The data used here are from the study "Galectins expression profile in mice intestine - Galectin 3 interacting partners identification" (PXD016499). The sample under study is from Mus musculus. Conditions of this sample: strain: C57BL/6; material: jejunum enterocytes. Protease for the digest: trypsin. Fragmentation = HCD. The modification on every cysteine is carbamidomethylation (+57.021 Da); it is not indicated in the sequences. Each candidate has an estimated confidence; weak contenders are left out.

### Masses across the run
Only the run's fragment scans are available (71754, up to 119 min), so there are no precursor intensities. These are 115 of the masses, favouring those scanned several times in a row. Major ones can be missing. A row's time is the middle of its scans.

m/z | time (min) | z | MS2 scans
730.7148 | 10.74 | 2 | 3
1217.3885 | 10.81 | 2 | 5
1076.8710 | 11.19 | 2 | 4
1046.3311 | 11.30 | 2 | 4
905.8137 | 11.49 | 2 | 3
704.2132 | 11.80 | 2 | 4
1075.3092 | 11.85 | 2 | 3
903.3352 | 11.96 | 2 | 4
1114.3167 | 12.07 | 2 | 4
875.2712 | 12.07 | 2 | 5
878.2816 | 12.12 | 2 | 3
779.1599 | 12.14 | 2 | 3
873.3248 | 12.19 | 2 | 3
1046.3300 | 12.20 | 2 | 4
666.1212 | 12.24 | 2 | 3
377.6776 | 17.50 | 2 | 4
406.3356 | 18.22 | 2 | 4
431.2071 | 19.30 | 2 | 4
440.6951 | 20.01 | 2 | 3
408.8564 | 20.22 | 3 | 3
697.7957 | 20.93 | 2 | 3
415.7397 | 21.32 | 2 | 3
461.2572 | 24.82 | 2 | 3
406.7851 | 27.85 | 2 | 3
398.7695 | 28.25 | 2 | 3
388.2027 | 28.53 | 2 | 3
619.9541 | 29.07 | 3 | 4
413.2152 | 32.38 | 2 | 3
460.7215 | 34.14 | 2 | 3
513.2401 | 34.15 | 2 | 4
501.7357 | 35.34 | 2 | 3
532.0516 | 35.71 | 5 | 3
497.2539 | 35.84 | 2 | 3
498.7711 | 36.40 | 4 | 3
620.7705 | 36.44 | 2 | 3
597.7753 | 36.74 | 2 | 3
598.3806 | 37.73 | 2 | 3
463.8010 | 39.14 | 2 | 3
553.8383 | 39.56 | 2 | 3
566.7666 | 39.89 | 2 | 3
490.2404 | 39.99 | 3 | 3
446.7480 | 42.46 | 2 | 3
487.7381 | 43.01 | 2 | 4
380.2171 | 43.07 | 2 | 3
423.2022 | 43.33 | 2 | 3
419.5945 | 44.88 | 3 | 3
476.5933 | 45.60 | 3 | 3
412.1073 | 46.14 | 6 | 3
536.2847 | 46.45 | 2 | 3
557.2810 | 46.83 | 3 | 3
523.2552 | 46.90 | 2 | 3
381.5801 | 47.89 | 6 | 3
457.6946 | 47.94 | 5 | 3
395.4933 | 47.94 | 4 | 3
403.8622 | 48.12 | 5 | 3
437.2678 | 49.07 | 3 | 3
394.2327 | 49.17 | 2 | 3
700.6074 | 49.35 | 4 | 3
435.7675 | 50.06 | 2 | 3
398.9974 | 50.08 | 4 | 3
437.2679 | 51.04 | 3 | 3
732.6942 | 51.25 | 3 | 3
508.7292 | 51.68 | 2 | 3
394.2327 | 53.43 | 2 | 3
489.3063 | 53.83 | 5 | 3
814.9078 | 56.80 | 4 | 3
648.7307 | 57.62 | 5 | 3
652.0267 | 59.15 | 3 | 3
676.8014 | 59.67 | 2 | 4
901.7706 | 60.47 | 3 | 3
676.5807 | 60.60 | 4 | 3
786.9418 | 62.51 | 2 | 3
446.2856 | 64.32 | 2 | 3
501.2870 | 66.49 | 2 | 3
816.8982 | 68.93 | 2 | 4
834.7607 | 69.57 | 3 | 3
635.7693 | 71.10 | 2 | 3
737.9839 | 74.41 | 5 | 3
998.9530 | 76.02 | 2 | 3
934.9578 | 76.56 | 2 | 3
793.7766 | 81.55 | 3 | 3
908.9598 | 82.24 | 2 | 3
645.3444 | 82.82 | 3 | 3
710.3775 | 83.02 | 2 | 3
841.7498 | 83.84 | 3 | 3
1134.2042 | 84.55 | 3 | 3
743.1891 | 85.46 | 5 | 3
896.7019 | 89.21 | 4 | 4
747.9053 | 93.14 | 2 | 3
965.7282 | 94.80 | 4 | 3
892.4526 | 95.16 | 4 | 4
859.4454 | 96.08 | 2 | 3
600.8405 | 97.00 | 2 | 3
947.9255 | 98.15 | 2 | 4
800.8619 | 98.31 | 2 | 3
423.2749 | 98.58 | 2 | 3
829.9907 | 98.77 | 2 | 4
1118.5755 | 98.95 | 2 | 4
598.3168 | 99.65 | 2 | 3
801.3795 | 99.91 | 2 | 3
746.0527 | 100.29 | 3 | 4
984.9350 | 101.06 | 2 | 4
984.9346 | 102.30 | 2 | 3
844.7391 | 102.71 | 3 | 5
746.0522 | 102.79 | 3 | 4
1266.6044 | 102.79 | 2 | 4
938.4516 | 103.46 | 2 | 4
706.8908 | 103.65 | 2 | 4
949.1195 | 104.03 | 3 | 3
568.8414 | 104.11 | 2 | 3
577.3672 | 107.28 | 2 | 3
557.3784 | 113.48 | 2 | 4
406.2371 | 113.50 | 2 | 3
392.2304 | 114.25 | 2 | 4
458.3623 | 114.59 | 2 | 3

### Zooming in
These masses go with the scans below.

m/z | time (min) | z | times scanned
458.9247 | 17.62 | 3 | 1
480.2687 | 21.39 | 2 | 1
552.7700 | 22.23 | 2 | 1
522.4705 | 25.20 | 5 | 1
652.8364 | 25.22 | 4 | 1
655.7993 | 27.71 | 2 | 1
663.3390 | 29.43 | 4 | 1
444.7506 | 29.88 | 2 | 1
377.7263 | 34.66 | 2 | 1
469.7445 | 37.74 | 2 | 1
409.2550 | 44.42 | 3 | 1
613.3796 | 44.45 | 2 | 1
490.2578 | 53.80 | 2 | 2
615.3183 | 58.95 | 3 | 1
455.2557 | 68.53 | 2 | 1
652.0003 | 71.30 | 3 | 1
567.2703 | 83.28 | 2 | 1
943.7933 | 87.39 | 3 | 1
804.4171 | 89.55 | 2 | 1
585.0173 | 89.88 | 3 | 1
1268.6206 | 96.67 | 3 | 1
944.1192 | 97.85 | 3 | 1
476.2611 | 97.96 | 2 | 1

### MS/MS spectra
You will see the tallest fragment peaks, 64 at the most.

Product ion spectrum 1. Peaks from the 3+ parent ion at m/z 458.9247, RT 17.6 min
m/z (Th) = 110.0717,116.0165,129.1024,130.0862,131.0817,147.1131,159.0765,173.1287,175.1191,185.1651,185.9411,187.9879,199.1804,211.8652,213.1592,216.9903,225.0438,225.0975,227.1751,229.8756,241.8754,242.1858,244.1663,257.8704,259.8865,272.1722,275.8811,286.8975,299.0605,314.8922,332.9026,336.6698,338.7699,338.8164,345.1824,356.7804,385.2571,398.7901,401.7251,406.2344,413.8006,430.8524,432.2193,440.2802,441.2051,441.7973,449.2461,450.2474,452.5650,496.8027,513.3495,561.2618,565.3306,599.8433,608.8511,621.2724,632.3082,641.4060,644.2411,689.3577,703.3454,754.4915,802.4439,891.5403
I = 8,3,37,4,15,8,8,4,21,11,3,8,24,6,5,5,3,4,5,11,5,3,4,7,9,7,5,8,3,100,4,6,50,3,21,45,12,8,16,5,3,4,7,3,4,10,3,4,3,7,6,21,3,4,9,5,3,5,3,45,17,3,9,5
Annotation:
175.1191	y1 +R
385.2571	y3 +PL
513.3495	y4 +K
641.4060	y5 +Q
754.4915	y6 +I
891.5403	y7 +H
496.8027	y8(2+) +T
565.3306	y9(2+) +H
608.8511	y10(2+) +S
406.2344	y10(3+)
159.0765	b2 +SA
621.2724	b6
599.8433	y10-H2O(2+)
131.0817	a2
110.0717	H immonium
Proposed sequence: SASHTHIQKPLR
Reliability: 99%

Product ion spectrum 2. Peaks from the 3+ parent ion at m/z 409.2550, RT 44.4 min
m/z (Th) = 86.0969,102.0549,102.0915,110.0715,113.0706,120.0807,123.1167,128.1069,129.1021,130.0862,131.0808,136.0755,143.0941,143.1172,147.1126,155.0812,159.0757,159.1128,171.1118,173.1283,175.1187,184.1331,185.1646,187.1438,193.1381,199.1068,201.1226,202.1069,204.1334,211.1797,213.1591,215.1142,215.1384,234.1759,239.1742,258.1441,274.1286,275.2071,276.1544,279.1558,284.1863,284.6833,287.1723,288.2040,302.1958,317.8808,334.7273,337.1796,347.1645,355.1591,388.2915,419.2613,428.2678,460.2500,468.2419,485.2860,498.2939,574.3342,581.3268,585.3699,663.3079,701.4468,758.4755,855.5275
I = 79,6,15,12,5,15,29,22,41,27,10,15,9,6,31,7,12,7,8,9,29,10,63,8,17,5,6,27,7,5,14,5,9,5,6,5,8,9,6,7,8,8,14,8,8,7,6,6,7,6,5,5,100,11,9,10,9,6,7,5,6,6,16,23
Annotation:
147.1126	y1 +K
275.2071	y2 +K
388.2915	y3 +L
758.4755	y7
855.5275	y8 +P
428.2678	y8(2+)
213.1591	b2 +LV
129.1021	y1-H2O
130.0862	y1-NH3
419.2613	y8-H2O(2+)
498.2939	y10-H2O(2+)
185.1646	a2
131.0808	internal-GT-CO
155.0812	internal-PG
159.0757	internal-GT
171.1118	internal-TP-CO
199.1068	internal-TP
258.1441	internal-VGT
355.1591	internal-PGAE
468.2419	internal-PGAEL
581.3268	internal-PGAELL
86.0969	L/I immonium
102.0549	E immonium
Proposed sequence: LVGTPGAELLKK
Reliability: 99%

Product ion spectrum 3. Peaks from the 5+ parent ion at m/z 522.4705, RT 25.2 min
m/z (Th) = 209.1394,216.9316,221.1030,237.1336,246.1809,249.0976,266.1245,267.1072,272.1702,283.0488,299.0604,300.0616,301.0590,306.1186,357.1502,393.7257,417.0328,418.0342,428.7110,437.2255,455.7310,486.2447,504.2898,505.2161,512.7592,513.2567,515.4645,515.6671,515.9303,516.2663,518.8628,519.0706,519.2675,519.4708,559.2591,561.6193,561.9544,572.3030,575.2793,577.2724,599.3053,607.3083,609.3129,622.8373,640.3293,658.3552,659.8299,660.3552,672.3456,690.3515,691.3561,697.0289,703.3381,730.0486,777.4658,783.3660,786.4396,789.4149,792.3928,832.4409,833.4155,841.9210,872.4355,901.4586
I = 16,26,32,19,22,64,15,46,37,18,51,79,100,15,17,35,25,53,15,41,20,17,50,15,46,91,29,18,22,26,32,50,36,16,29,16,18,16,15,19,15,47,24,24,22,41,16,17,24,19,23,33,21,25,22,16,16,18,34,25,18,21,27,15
Annotation:
658.3552	y5
786.4396	y6 +K
393.7257	y6(2+)
901.4586	y7 +D
609.3129	y10(2+) +NTT
659.8299	y11(2+) +T
792.3928	y14(2+) +GAH
841.9210	y15(2+) +V
561.6193	y15(3+)
607.3083	y16(3+) +H
640.3293	y17(3+) +V
697.0289	y19(3+) +GL
730.0486	y20(3+) +V
267.1072	b2 +EH
577.2724	b6
690.3515	b7 +L
789.4149	b8 +V
833.4155	y15-NH3(2+)
249.0976	b2-H2O
306.1186	b3-H2O
559.2591	b6-H2O
672.3456	b7-H2O
518.8628	p-H2O(5+)
519.0706	p-NH3(5+)
266.1245	internal-GAH
519.2675	p-NH3(5+) iso1
519.4708	p-NH3(5+) iso2
561.9544	y15(3+) iso1
Proposed sequence: EHGPVGLVHVGAHTNTTDKPREEK
Reliability: 99%

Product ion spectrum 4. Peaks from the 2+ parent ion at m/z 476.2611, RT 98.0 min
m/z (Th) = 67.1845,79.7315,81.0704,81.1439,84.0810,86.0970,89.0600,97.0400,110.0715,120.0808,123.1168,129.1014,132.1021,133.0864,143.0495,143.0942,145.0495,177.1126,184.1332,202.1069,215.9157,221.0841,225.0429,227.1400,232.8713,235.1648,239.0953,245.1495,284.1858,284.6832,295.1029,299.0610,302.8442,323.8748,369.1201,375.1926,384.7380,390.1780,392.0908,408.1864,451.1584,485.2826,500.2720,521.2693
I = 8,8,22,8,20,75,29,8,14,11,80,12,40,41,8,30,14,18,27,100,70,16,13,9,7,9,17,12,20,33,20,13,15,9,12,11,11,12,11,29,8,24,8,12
Annotation:
132.1021	y1 +L
408.1864	b3 +[+42.0106]-IDH
521.2693	b4 +I
375.1926	b6(2+) +LD
390.1780	b3-H2O
86.0970	L/I immonium
110.0715	H immonium
Proposed sequence: [+42.0106]-IDHILDAL
Reliability: 55%

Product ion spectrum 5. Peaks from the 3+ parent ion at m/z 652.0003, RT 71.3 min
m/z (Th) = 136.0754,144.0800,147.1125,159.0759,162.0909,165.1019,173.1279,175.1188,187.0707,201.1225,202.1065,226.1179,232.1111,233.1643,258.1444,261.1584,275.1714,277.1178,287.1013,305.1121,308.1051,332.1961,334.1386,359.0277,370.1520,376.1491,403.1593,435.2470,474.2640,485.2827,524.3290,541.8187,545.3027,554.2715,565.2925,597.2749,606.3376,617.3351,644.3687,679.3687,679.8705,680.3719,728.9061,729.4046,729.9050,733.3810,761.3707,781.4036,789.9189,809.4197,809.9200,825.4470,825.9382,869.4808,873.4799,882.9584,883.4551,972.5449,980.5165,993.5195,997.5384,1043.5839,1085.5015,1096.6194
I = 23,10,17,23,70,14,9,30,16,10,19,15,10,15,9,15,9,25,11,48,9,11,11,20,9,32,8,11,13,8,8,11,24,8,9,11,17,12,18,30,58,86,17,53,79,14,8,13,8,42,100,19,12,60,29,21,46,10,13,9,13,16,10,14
Annotation:
147.1125	y1 +K
275.1714	y2 +Q
474.2640	y4 +AQ
545.3027	y5 +A
644.3687	y6 +V
869.4808	y8 +PQ
435.2470	y8(2+)
997.5384	y9 +Q
1096.6194	y10 +V
617.3351	y11(2+) +H
733.3810	y13(2+) +TM
789.9189	y14(2+) +L
825.4470	y15(2+) +A
882.9584	y16(2+) +D
305.1121	b2 +[+42.0106]-FD
376.1491	b3 +A
1085.5015	b9
258.1444	y2-NH3
980.5165	y9-NH3
781.4036	y14-NH3(2+)
287.1013	b2-H2O
162.0909	a1
277.1178	a2
370.1520	internal-TMH
Proposed sequence: [+42.0106]-FDALTMHVQPQVAAQQK
Reliability: 80%

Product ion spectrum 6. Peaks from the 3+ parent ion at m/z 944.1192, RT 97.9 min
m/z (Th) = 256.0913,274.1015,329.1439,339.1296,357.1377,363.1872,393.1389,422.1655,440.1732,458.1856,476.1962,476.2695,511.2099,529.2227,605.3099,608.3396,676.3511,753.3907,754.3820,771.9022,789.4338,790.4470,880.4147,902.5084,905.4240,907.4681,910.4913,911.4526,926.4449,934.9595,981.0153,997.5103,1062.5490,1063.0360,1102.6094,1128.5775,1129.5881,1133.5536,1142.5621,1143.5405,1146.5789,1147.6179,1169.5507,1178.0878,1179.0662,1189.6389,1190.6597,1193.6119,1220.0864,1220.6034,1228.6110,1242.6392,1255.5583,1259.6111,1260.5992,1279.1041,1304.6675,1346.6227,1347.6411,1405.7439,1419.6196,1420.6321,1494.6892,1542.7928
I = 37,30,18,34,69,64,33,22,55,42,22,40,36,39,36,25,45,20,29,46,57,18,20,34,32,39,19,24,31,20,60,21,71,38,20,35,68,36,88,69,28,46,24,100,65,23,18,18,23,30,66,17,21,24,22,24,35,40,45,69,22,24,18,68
Annotation:
363.1872	y3 +TDK
476.2695	y4 +I
605.3099	y5 +E
676.3511	y6 +A
789.4338	y7 +L
902.5084	y8 +I
1405.7439	y13
1542.7928	y14 +H
771.9022	y14(2+)
907.4681	y17(2+) +GTI
981.0153	y18(2+) +F
1062.5490	y19(2+) +Y
1142.5621	y20(2+) +C
1178.0878	y21(2+) +A
1228.6110	y22(2+) +T
1279.1041	y23(2+) +T
274.1015	b3 +N[+0.9840]GT
476.1962	b5 +TT
1133.5536	y20-H2O(2+)
1220.0864	y22-NH3(2+)
256.0913	b3-H2O
357.1377	b4-H2O
458.1856	b5-H2O
529.2227	b6-H2O
1169.5507	b22-NH3(2+)
Proposed sequence: N[+0.9840]GTTTACYFGTIHTDSSLILAEITDK
Reliability: 98%

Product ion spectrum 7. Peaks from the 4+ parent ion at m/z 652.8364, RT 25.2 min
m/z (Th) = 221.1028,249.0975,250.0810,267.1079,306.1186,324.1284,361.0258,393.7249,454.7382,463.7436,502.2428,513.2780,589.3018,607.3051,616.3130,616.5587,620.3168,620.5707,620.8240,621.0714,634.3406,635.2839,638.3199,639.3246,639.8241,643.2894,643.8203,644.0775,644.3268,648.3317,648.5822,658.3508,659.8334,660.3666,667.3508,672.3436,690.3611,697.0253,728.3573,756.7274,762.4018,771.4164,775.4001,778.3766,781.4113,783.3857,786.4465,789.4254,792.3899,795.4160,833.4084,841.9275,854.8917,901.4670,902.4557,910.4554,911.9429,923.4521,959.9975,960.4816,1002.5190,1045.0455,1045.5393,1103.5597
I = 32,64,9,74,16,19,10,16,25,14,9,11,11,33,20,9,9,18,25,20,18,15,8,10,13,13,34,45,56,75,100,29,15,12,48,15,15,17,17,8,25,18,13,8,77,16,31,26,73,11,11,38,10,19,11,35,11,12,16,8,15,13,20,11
Same neutral mass as scan 3, in a different charge state and at about the same time. Shared peaks include that scan's y6, y6(2+), y7, y11(2+), y14(2+), y15(2+), y16(3+) and y19(3+).
Annotation:
658.3508	y5
786.4465	y6 +K
393.7249	y6(2+)
901.4670	y7 +D
1002.5190	y8 +T
1103.5597	y9 +T
659.8334	y11(2+) +TN
728.3573	y12(2+) +H
792.3899	y14(2+) +GA
841.9275	y15(2+) +V
910.4554	y16(2+) +H
607.3051	y16(3+)
959.9975	y17(2+) +V
1045.0455	y19(2+) +GL
697.0253	y19(3+)
762.4018	y21(3+) +PV
781.4113	y22(3+) +G
620.5707	y23(4+) +H
267.1079	b2 +EH
324.1284	b3 +G
690.3611	b7
789.4254	b8 +V
463.7436	b9(2+) +H
513.2780	b10(2+) +V
911.9429	b18(2+)
783.3857	y14-H2O(2+)
833.4084	y15-NH3(2+)
249.0975	b2-H2O
306.1186	b3-H2O
502.2428	b5-H2O
672.3436	b7-H2O
771.4164	b8-H2O
454.7382	b9-H2O(2+)
648.3317	p-H2O(4+)
648.5822	p-NH3(4+)
620.8240	y23(4+) iso1
621.0714	y23(4+) iso2
1045.5393	y19(2+) iso1
Proposed sequence: EHGPVGLVHVGAHTNTTDKPREEK
Reliability: 99%

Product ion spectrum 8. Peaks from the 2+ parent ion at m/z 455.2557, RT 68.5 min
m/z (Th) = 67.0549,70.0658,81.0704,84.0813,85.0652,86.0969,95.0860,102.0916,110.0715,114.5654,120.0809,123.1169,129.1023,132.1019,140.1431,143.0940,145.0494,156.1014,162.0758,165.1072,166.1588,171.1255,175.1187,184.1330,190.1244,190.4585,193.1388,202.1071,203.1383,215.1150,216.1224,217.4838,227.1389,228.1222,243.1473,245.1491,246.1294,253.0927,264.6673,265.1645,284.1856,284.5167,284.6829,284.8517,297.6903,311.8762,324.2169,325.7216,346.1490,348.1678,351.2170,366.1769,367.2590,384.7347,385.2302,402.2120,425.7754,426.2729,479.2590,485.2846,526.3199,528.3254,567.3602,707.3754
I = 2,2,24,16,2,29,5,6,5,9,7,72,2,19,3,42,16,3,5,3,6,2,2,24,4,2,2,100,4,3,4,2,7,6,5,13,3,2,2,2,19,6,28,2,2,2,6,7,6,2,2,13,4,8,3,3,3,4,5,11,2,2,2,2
Annotation:
132.1019	y1 +L
203.1383	y2 +A
366.1769	b3 +IDH
479.2590	b4 +I
707.3754	b6 +LD
526.3199	y5-H2O
348.1678	b3-H2O
86.0969	L/I immonium
110.0715	H immonium
Proposed sequence: IDHILDAL
Reliability: 90%

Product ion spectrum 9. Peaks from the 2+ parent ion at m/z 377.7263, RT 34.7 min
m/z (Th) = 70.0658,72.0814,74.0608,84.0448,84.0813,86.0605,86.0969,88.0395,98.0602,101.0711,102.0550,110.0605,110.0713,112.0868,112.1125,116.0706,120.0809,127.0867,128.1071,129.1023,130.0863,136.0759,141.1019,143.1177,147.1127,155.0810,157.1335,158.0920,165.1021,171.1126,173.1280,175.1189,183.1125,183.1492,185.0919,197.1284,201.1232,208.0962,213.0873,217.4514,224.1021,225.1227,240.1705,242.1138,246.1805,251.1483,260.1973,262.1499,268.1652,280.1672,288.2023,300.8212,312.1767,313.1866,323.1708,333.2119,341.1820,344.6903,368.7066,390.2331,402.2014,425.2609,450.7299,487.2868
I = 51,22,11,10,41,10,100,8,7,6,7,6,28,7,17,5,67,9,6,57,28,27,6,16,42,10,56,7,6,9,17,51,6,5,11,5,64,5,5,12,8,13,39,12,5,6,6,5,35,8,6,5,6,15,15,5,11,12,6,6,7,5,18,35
Annotation:
147.1127	y1 +K
487.2868	y5
171.1126	b1 +[+42.0106]-K
268.1652	b2 +P
129.1023	y1-H2O
130.0863	y1-NH3
201.1232	y2-NH3
143.1177	a1
240.1705	a2
341.1820	internal-TAPA
70.0658	P immonium
74.0608	T immonium
84.0813	K-NH3 immonium
Proposed sequence: [+42.0106]-KPTAPAK
Reliability: 20%
Other possibilities: K[+42.0106]PTAPAK 20%
The site of the modification is ambiguous.

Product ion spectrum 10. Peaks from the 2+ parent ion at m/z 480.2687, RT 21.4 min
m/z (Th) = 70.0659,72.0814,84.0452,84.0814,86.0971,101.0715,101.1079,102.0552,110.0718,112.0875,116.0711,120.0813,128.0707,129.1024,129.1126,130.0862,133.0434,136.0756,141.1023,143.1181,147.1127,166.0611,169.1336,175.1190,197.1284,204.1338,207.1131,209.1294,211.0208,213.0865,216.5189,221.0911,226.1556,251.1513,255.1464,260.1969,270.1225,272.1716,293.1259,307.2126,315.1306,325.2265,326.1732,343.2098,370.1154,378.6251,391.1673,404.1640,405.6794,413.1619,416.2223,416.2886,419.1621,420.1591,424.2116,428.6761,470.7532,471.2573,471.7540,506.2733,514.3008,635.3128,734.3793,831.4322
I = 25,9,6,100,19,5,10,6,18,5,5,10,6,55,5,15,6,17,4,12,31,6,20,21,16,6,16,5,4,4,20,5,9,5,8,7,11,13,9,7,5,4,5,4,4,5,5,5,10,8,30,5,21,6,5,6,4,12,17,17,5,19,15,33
Annotation:
175.1190	y1 +R
272.1716	y2 +P
343.2098	y3 +A
506.2733	y4 +Y
635.3128	y5 +E
734.3793	y6 +V
831.4322	y7 +P
416.2223	y7(2+)
226.1556	b2 +KP
325.2265	b3 +V
255.1464	y2-NH3
209.1294	b2-NH3
307.2126	b3-H2O
101.1079	a1
471.7540	p-NH3(2+)
326.1732	internal-PVE
70.0659	P immonium
72.0814	V immonium
84.0452	E-H2O immonium
84.0814	K-NH3 immonium
102.0552	E immonium
112.0875	R-NH3 immonium
129.1126	R immonium
136.0756	Y immonium
Proposed sequence: KPVEYAPR
Reliability: 99%

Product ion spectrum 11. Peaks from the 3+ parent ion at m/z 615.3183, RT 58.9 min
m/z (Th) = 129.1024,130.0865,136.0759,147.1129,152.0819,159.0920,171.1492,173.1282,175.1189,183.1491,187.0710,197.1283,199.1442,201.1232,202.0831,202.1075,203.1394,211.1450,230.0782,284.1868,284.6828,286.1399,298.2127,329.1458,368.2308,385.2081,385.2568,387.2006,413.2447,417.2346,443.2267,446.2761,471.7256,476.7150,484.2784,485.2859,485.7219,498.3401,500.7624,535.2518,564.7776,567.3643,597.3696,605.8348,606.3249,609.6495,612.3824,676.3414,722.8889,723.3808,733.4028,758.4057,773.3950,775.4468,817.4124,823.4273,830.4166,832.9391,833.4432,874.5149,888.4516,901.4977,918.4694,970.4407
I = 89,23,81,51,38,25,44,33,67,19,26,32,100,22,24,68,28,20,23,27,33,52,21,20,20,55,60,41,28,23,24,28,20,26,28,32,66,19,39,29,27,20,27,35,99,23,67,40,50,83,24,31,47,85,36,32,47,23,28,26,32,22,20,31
Annotation:
175.1189	y1 +R
385.2568	y3 +PI
498.3401	y4 +I
612.3824	y5 +N
775.4468	y6 +Y
874.5149	y7 +V
832.9391	y13(2+)
970.4407	b7
485.7219	b7(2+)
535.2518	b8(2+) +V
368.2308	y3-NH3
476.7150	b7-H2O(2+)
152.0819	a1
609.6495	p-NH3(3+)
136.0759	Y immonium
833.4432	y13(2+) iso1
Proposed sequence: [+42.0106]-HTRFEEQVYNIPIR
Reliability: 75%

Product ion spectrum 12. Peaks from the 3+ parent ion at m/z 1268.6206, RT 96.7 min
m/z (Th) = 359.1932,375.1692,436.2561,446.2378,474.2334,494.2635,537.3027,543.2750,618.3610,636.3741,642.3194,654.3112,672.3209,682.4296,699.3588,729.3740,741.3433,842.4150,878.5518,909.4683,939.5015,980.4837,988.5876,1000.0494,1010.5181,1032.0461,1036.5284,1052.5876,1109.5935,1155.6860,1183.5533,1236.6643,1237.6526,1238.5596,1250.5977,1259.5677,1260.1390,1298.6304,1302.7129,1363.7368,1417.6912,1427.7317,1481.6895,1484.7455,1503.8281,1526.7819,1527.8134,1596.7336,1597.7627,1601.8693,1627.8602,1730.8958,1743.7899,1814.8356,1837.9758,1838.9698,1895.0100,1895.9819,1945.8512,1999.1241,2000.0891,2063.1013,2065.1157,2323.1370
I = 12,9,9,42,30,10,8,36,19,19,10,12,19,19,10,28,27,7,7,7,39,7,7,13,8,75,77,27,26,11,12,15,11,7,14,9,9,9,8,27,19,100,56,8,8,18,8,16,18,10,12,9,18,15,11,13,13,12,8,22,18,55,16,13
Annotation:
359.1932	y3 +PDK
543.2750	y5 +PS
672.3209	y6 +E
842.4150	y8 +GI
1036.5284	y10 +PP
1183.5533	y11 +M[+15.9949]
1481.6895	y14 +PSN
741.3433	y14(2+)
1596.7336	y15 +D
1743.7899	y16 +F
1814.8356	y17 +A
1945.8512	y18 +M
682.4296	b6
878.5518	b8 +PV
1302.7129	b11 +NYF
1601.8693	b14 +AEV
1730.8958	b15 +E
2323.1370	b20
654.3112	y6-H2O
1417.6912	y14-CH4SO
474.2334	internal-PVNY
494.2635	internal-PPGIE
Proposed sequence: LVLNKNPVNYFAEVEQMAFDPSNM[+15.9949]PPGIEPSPDK
Reliability: 90%

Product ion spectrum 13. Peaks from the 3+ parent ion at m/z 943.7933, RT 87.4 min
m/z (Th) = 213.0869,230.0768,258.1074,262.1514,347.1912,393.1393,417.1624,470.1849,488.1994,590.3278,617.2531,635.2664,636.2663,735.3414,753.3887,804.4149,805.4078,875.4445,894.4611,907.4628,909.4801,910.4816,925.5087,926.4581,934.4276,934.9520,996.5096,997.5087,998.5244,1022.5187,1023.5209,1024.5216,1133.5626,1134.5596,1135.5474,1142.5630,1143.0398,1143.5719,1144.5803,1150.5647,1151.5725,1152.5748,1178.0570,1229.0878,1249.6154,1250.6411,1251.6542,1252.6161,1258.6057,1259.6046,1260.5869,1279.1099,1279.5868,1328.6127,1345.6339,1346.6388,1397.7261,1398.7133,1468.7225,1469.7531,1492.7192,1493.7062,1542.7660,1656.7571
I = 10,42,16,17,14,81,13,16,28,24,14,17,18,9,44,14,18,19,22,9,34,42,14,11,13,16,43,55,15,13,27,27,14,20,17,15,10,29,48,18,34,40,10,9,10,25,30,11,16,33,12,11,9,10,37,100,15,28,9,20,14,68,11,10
Relative to scan 6, the neutral mass is about 0.98 Da lighter. Recurring here: that scan's y17(2+), y20(2+) and y23(2+).
Annotation:
907.4628	y17(2+)
1142.5630	y20(2+) +CYF
1178.0570	y21(2+) +A
1279.1099	y23(2+) +TT
1133.5626	y20-H2O(2+)
Proposed sequence: NGTTTACYFGTIHTDSSLILAEITDK
Reliability: 60%

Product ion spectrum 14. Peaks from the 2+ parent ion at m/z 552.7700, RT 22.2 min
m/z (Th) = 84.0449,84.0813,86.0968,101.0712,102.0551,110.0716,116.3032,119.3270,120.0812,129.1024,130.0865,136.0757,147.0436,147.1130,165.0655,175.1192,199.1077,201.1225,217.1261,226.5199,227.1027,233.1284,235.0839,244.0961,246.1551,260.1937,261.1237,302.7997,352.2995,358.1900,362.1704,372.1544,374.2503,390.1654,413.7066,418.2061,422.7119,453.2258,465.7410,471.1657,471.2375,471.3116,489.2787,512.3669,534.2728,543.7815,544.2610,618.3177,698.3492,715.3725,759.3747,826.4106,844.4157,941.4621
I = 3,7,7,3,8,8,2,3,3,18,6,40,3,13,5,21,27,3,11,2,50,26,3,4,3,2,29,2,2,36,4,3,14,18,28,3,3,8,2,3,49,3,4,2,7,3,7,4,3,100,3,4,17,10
Annotation:
175.1192	y1 +R
246.1551	y2 +A
374.2503	y3 +K
489.2787	y4 +D
618.3177	y5 +E
715.3725	y6 +P
358.1900	y6(2+)
844.4157	y7 +E
422.7119	y7(2+)
941.4621	y8 +P
471.2375	y8(2+)
261.1237	b2 +YP
390.1654	b3 +E
698.3492	y6-NH3
826.4106	y7-H2O
413.7066	y7-H2O(2+)
372.1544	b3-H2O
233.1284	a2
362.1704	a3
544.2610	p-NH3(2+)
199.1077	internal-PE-CO
227.1027	internal-PE
84.0449	E-H2O immonium
84.0813	K-NH3 immonium
102.0551	E immonium
136.0757	Y immonium
Proposed sequence: YPEPEDKAR
Reliability: 99%

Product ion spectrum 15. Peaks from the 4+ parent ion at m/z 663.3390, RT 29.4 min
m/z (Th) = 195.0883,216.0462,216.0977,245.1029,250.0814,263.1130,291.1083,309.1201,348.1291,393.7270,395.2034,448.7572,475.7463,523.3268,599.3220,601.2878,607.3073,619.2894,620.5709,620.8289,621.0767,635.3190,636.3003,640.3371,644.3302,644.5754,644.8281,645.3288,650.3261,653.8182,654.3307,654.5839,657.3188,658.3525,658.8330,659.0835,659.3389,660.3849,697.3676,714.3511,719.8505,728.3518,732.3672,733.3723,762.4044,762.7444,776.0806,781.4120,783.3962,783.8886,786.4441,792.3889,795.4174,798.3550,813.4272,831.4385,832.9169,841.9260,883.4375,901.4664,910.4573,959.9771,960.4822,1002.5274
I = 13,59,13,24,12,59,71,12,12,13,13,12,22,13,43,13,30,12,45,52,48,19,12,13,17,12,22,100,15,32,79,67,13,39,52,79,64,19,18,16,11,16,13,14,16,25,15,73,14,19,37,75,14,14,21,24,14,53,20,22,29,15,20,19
Compared with scan 7, this peptide measures about 42.01 Da heavier. Recurring here: that scan's y14(2+), y15(2+), y16(2+), y16(3+), y17(2+), y21(3+), y22(3+) and y23(4+). Shifted by that mass: scan 7's b2 to 309.1201, b7 to 732.3672, b8 to 831.4385.
Annotation:
658.3525	y5
786.4441	y6 +K
393.7270	y6(2+)
901.4664	y7 +D
1002.5274	y8 +T
728.3518	y12(2+)
792.3889	y14(2+) +GA
841.9260	y15(2+) +V
910.4573	y16(2+) +H
607.3073	y16(3+)
959.9771	y17(2+) +V
640.3371	y17(3+)
762.4044	y21(3+)
781.4120	y22(3+) +G
620.5709	y23(4+) +H
309.1201	b2 +[+42.0106]-EH
619.2894	b6
732.3672	b7 +L
831.4385	b8 +V
719.8505	y12-NH3(2+)
783.3962	y14-H2O(2+)
783.8886	y14-NH3(2+)
832.9169	y15-H2O(2+)
291.1083	b2-H2O
348.1291	b3-H2O
714.3511	b7-H2O
813.4272	b8-H2O
475.7463	b9-H2O(2+)
658.8330	p-H2O(4+)
659.0835	p-NH3(4+)
195.0883	internal-HG
216.0977	internal-TN
659.3389	p-NH3(4+) iso1
762.7444	y21(3+) iso1
960.4822	y17(2+) iso1
Proposed sequence: [+42.0106]-EHGPVGLVHVGAHTNTTDKPREEK
Reliability: 50%

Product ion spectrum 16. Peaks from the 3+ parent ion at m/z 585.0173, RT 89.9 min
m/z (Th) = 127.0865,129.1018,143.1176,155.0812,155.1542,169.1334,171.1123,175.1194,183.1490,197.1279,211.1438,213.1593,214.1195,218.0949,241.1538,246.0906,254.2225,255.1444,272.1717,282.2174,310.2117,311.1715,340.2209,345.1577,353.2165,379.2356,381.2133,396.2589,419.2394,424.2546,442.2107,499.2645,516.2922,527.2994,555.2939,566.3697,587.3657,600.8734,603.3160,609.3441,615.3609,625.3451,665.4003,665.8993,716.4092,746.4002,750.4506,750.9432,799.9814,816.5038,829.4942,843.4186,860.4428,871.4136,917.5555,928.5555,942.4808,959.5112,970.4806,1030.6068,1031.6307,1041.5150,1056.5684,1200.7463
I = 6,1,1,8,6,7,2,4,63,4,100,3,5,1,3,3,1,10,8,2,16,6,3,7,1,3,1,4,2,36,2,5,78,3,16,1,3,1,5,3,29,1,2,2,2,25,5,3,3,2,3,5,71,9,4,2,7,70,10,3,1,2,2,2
Annotation:
175.1194	y1 +R
587.3657	y4 +WLL
816.5038	y6 +TK
917.5555	y7 +T
1200.7463	y10 +GLL
600.8734	y10(2+)
665.4003	y11(2+) +E
750.4506	y13(2+) +GL
799.9814	y14(2+) +V
155.0812	b2 +GP
311.1715	b4 +VG
424.2546	b5 +L
127.0865	a2
396.2589	a5
665.8993	y11(2+) iso1
Proposed sequence: GPVGLEGLLTTKWLLR
Reliability: 90%

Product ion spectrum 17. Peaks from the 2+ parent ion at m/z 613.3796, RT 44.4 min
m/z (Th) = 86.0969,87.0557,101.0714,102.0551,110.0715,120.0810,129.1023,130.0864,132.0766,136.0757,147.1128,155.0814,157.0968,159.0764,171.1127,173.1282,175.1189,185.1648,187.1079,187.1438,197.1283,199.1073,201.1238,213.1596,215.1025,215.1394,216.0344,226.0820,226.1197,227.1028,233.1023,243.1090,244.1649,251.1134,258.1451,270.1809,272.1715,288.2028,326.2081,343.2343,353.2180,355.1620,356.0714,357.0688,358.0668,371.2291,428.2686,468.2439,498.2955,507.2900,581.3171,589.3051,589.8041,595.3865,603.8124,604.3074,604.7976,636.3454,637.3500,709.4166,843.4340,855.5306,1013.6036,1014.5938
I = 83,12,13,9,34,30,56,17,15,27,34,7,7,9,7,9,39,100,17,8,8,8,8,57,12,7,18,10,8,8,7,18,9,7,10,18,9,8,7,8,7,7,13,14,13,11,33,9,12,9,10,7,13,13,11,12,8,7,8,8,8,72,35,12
Same neutral mass as scan 2, at another charge and at about the same time. Shared peaks include that scan's b2, y1, y8 and y8(2+).
Annotation:
147.1128	y1 +K
855.5306	y8
428.2686	y8(2+)
1013.6036	y10 +GT
213.1596	b2 +LV
270.1809	b3 +G
371.2291	b4 +T
129.1023	y1-H2O
130.0864	y1-NH3
498.2955	y10-H2O(2+)
353.2180	b4-H2O
507.2900	b6-H2O
185.1648	a2
343.2343	a4
155.0814	internal-PG
157.0968	internal-VG
159.0764	internal-GT
171.1127	internal-TP-CO
199.1073	internal-TP
226.1197	internal-PGA
258.1451	internal-VGT
355.1620	internal-PGAE
468.2439	internal-PGAEL
86.0969	L/I immonium
102.0551	E immonium
Proposed sequence: LVGTPGAELLKK
Reliability: 90%

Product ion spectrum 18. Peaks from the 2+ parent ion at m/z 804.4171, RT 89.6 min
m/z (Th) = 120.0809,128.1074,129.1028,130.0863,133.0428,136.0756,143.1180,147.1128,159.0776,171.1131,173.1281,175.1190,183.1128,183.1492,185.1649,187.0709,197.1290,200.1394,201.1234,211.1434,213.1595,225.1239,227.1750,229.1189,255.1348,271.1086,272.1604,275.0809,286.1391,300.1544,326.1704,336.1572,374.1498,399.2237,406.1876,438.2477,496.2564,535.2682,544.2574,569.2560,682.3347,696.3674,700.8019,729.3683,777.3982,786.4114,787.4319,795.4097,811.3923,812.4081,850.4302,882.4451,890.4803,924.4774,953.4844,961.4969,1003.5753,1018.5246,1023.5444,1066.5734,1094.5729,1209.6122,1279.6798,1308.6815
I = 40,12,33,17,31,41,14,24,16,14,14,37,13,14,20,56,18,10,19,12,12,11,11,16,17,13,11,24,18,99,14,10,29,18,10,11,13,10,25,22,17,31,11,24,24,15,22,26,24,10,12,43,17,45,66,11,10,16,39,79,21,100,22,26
Annotation:
175.1190	y1 +R
496.2564	y4 +SAY
696.3674	y6 +SL
811.3923	y7 +D
924.4774	y8 +I
1023.5444	y9 +V
1094.5729	y10 +A
1209.6122	y11 +N[+0.9840]
1308.6815	y12 +V
187.0709	b2 +DA
300.1544	b3 +L
399.2237	b4 +V
159.0776	a2
272.1604	a3
795.4097	p-H2O(2+)
286.1391	internal-VN[+0.9840]A
136.0756	Y immonium
Proposed sequence: DALVN[+0.9840]AVIDSLSAYR
Reliability: 99%

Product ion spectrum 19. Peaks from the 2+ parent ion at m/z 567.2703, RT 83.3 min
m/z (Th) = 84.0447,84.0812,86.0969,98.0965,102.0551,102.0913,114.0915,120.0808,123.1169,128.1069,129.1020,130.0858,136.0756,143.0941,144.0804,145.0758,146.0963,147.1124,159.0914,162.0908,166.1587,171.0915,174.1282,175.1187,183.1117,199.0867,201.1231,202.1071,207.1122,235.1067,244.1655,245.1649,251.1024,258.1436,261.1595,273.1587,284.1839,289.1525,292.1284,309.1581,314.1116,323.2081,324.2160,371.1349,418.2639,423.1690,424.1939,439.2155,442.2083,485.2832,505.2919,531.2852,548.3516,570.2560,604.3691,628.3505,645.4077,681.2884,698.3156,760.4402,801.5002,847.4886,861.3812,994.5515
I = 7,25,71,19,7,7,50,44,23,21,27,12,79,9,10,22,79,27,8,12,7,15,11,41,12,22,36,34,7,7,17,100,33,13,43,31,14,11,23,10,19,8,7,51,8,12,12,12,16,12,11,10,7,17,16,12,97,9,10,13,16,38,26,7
Annotation:
147.1124	y1 +K
439.2155	y3 +YE
570.2560	y4 +M
698.3156	y5 +Q
861.3812	y6 +Y
273.1587	b2 +[+26.0157]-VF
129.1020	y1-H2O
130.0858	y1-NH3
258.1436	y2-H2O
681.2884	y5-NH3
98.0965	a1
245.1649	a2
423.1690	internal-YQM
84.0447	E-H2O immonium
84.0812	K-NH3 immonium
102.0551	E immonium
120.0808	F immonium
136.0756	Y immonium
Proposed sequence: [+26.0157]-VFYQMYEK
Reliability: 70%

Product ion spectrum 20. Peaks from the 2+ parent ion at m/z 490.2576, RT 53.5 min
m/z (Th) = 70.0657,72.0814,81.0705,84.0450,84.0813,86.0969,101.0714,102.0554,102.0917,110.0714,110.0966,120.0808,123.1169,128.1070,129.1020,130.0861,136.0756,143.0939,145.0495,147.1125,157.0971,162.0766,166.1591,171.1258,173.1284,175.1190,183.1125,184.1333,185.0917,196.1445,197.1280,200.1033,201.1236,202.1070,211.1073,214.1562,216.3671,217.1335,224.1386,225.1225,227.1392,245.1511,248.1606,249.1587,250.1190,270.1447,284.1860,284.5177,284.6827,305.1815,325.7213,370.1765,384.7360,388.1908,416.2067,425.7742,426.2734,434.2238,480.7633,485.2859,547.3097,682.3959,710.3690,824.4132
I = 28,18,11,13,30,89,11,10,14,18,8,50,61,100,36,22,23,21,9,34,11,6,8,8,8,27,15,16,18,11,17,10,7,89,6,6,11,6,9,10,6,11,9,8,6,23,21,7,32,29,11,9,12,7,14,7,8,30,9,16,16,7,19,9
Annotation:
147.1125	y1 +K
248.1606	y2 +T
305.1815	y3 +G
434.2238	y4 +E
547.3097	y5 +I
710.3690	y6 +Y
824.4132	y7 +N
270.1447	b2 +[+42.0106]-LN
129.1020	y1-H2O
130.0861	y1-NH3
128.1070	a1
84.0450	E-H2O immonium
84.0813	K-NH3 immonium
86.0969	L/I immonium
102.0554	E immonium
136.0756	Y immonium
Proposed sequence: [+42.0106]-LNYIEGTK
Reliability: 90%

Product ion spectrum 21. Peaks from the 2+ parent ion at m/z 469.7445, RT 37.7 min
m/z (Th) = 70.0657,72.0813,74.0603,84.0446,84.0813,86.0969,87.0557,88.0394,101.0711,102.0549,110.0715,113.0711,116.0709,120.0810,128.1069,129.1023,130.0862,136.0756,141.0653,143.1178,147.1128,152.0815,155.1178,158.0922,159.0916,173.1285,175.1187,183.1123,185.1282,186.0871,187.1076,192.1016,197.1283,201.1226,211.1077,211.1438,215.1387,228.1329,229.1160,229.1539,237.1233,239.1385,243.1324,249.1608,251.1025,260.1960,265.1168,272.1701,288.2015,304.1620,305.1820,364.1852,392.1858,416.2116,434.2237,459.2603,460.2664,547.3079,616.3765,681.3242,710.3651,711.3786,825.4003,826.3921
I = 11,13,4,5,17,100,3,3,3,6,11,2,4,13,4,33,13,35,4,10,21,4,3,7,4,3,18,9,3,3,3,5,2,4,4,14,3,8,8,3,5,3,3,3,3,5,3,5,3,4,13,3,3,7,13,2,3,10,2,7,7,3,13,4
Relative to scan 20, this peptide measures about 41.03 Da lighter. Recurring here: that scan's y1, y3, y4, y5 and y6. Shifted by that mass: scan 20's b2 to 229.1160.
Annotation:
147.1128	y1 +K
305.1820	y3 +GT
434.2237	y4 +E
547.3079	y5 +I
710.3651	y6 +Y
825.4003	y7 +N[+0.9840]
229.1160	b2 +LN[+0.9840]
392.1858	b3 +Y
129.1023	y1-H2O
130.0862	y1-NH3
416.2116	y4-H2O
211.1077	b2-H2O
201.1226	a2
364.1852	a3
215.1387	internal-IE-CO
243.1324	internal-IE
74.0603	T immonium
84.0446	E-H2O immonium
84.0813	K-NH3 immonium
86.0969	L/I immonium
102.0549	E immonium
136.0756	Y immonium
Proposed sequence: LN[+0.9840]YIEGTK
Reliability: 99%

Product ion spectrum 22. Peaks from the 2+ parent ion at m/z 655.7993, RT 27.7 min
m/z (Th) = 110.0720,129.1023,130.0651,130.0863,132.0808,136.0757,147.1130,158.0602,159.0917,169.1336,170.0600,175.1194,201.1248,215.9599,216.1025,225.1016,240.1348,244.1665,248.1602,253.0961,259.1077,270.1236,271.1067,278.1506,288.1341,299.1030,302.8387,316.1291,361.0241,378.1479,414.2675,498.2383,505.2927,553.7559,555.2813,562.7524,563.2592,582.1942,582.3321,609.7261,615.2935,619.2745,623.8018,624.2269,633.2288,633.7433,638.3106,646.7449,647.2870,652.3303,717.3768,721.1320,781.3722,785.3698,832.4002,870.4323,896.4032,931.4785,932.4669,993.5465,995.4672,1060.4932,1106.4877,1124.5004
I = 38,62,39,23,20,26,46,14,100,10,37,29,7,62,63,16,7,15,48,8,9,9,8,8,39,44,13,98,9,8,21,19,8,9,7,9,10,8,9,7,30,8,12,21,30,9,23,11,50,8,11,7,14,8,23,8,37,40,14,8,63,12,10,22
Annotation:
147.1130	y1 +K
248.1602	y2 +T
505.2927	y4 +KE
652.3303	y5 +M[+15.9949]
781.3722	y6 +E
896.4032	y7 +D
995.4672	y8 +V
498.2383	y8(2+)
1124.5004	y9 +E
562.7524	y9(2+)
316.1291	b2 +WE
129.1023	y1-H2O
130.0863	y1-NH3
717.3768	y6-CH4SO
832.4002	y7-CH4SO
1106.4877	y9-H2O
553.7559	y9-H2O(2+)
288.1341	a2
623.8018	p-CH4SO(2+)
647.2870	p-NH3(2+)
159.0917	W immonium
563.2592	y9(2+) iso1
Proposed sequence: WEVDEM[+15.9949]KETK
Reliability: 99%

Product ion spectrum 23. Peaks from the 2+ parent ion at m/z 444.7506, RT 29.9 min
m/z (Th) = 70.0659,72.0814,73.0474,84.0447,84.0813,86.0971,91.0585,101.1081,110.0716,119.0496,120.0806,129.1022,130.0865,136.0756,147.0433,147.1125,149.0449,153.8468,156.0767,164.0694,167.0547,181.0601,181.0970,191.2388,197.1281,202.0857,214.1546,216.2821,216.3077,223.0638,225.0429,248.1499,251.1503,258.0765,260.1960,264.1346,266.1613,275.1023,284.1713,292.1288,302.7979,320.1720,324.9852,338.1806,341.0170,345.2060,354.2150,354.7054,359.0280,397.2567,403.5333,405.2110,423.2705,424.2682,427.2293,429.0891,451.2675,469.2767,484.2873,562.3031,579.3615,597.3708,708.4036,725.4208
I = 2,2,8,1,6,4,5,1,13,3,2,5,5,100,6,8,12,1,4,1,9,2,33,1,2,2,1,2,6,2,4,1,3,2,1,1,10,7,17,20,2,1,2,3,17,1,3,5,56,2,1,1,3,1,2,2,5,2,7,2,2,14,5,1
Annotation:
147.1125	y1 +K
284.1713	y2 +H
397.2567	y3 +I
484.2873	y4 +S
597.3708	y5 +L
292.1288	b2 +YQ
405.2110	b3 +L
129.1022	y1-H2O
130.0865	y1-NH3
266.1613	y2-H2O
579.3615	y5-H2O
708.4036	y6-NH3
354.2150	y6-H2O(2+)
354.7054	y6-NH3(2+)
275.1023	b2-NH3
264.1346	a2
251.1503	internal-IH
320.1720	internal-SIH-H2O
338.1806	internal-SIH
451.2675	internal-LSIH
84.0447	Q-NH3 immonium
84.0813	K-NH3 immonium
86.0971	L/I immonium
101.1081	K immonium
110.0716	H immonium
136.0756	Y immonium
Proposed sequence: YQLSIHK
Reliability: 99%

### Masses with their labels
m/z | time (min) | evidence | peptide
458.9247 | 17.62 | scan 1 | SASHTHIQKPLR
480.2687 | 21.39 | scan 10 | KPVEYAPR
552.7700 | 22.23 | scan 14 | YPEPEDKAR
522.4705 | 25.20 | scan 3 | EHGPVGLVHVGAHTNTTDKPREEK
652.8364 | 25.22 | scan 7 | EHGPVGLVHVGAHTNTTDKPREEK
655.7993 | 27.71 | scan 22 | WEVDEM[+15.9949]KETK
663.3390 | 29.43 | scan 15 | [+42.0106]-EHGPVGLVHVGAHTNTTDKPREEK (uncertain)
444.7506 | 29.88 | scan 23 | YQLSIHK
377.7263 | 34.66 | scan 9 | [+42.0106]-KPTAPAK (only a guess)
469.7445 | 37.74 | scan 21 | LN[+0.9840]YIEGTK
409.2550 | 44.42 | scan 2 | LVGTPGAELLKK
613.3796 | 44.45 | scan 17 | LVGTPGAELLKK
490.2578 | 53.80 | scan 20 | [+42.0106]-LNYIEGTK
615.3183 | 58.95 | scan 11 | [+42.0106]-HTRFEEQVYNIPIR (uncertain)
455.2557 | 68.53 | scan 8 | IDHILDAL
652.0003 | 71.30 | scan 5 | [+42.0106]-FDALTMHVQPQVAAQQK (uncertain)
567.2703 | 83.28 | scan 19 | [+26.0157]-VFYQMYEK (uncertain)
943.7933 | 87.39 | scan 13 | NGTTTACYFGTIHTDSSLILAEITDK (uncertain)
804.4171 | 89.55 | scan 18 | DALVN[+0.9840]AVIDSLSAYR
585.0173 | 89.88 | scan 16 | GPVGLEGLLTTKWLLR
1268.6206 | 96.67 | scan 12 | LVLNKNPVNYFAEVEQMAFDPSNM[+15.9949]PPGIEPSPDK
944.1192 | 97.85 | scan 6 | N[+0.9840]GTTTACYFGTIHTDSSLILAEITDK
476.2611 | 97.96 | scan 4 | [+42.0106]-IDHILDAL (uncertain)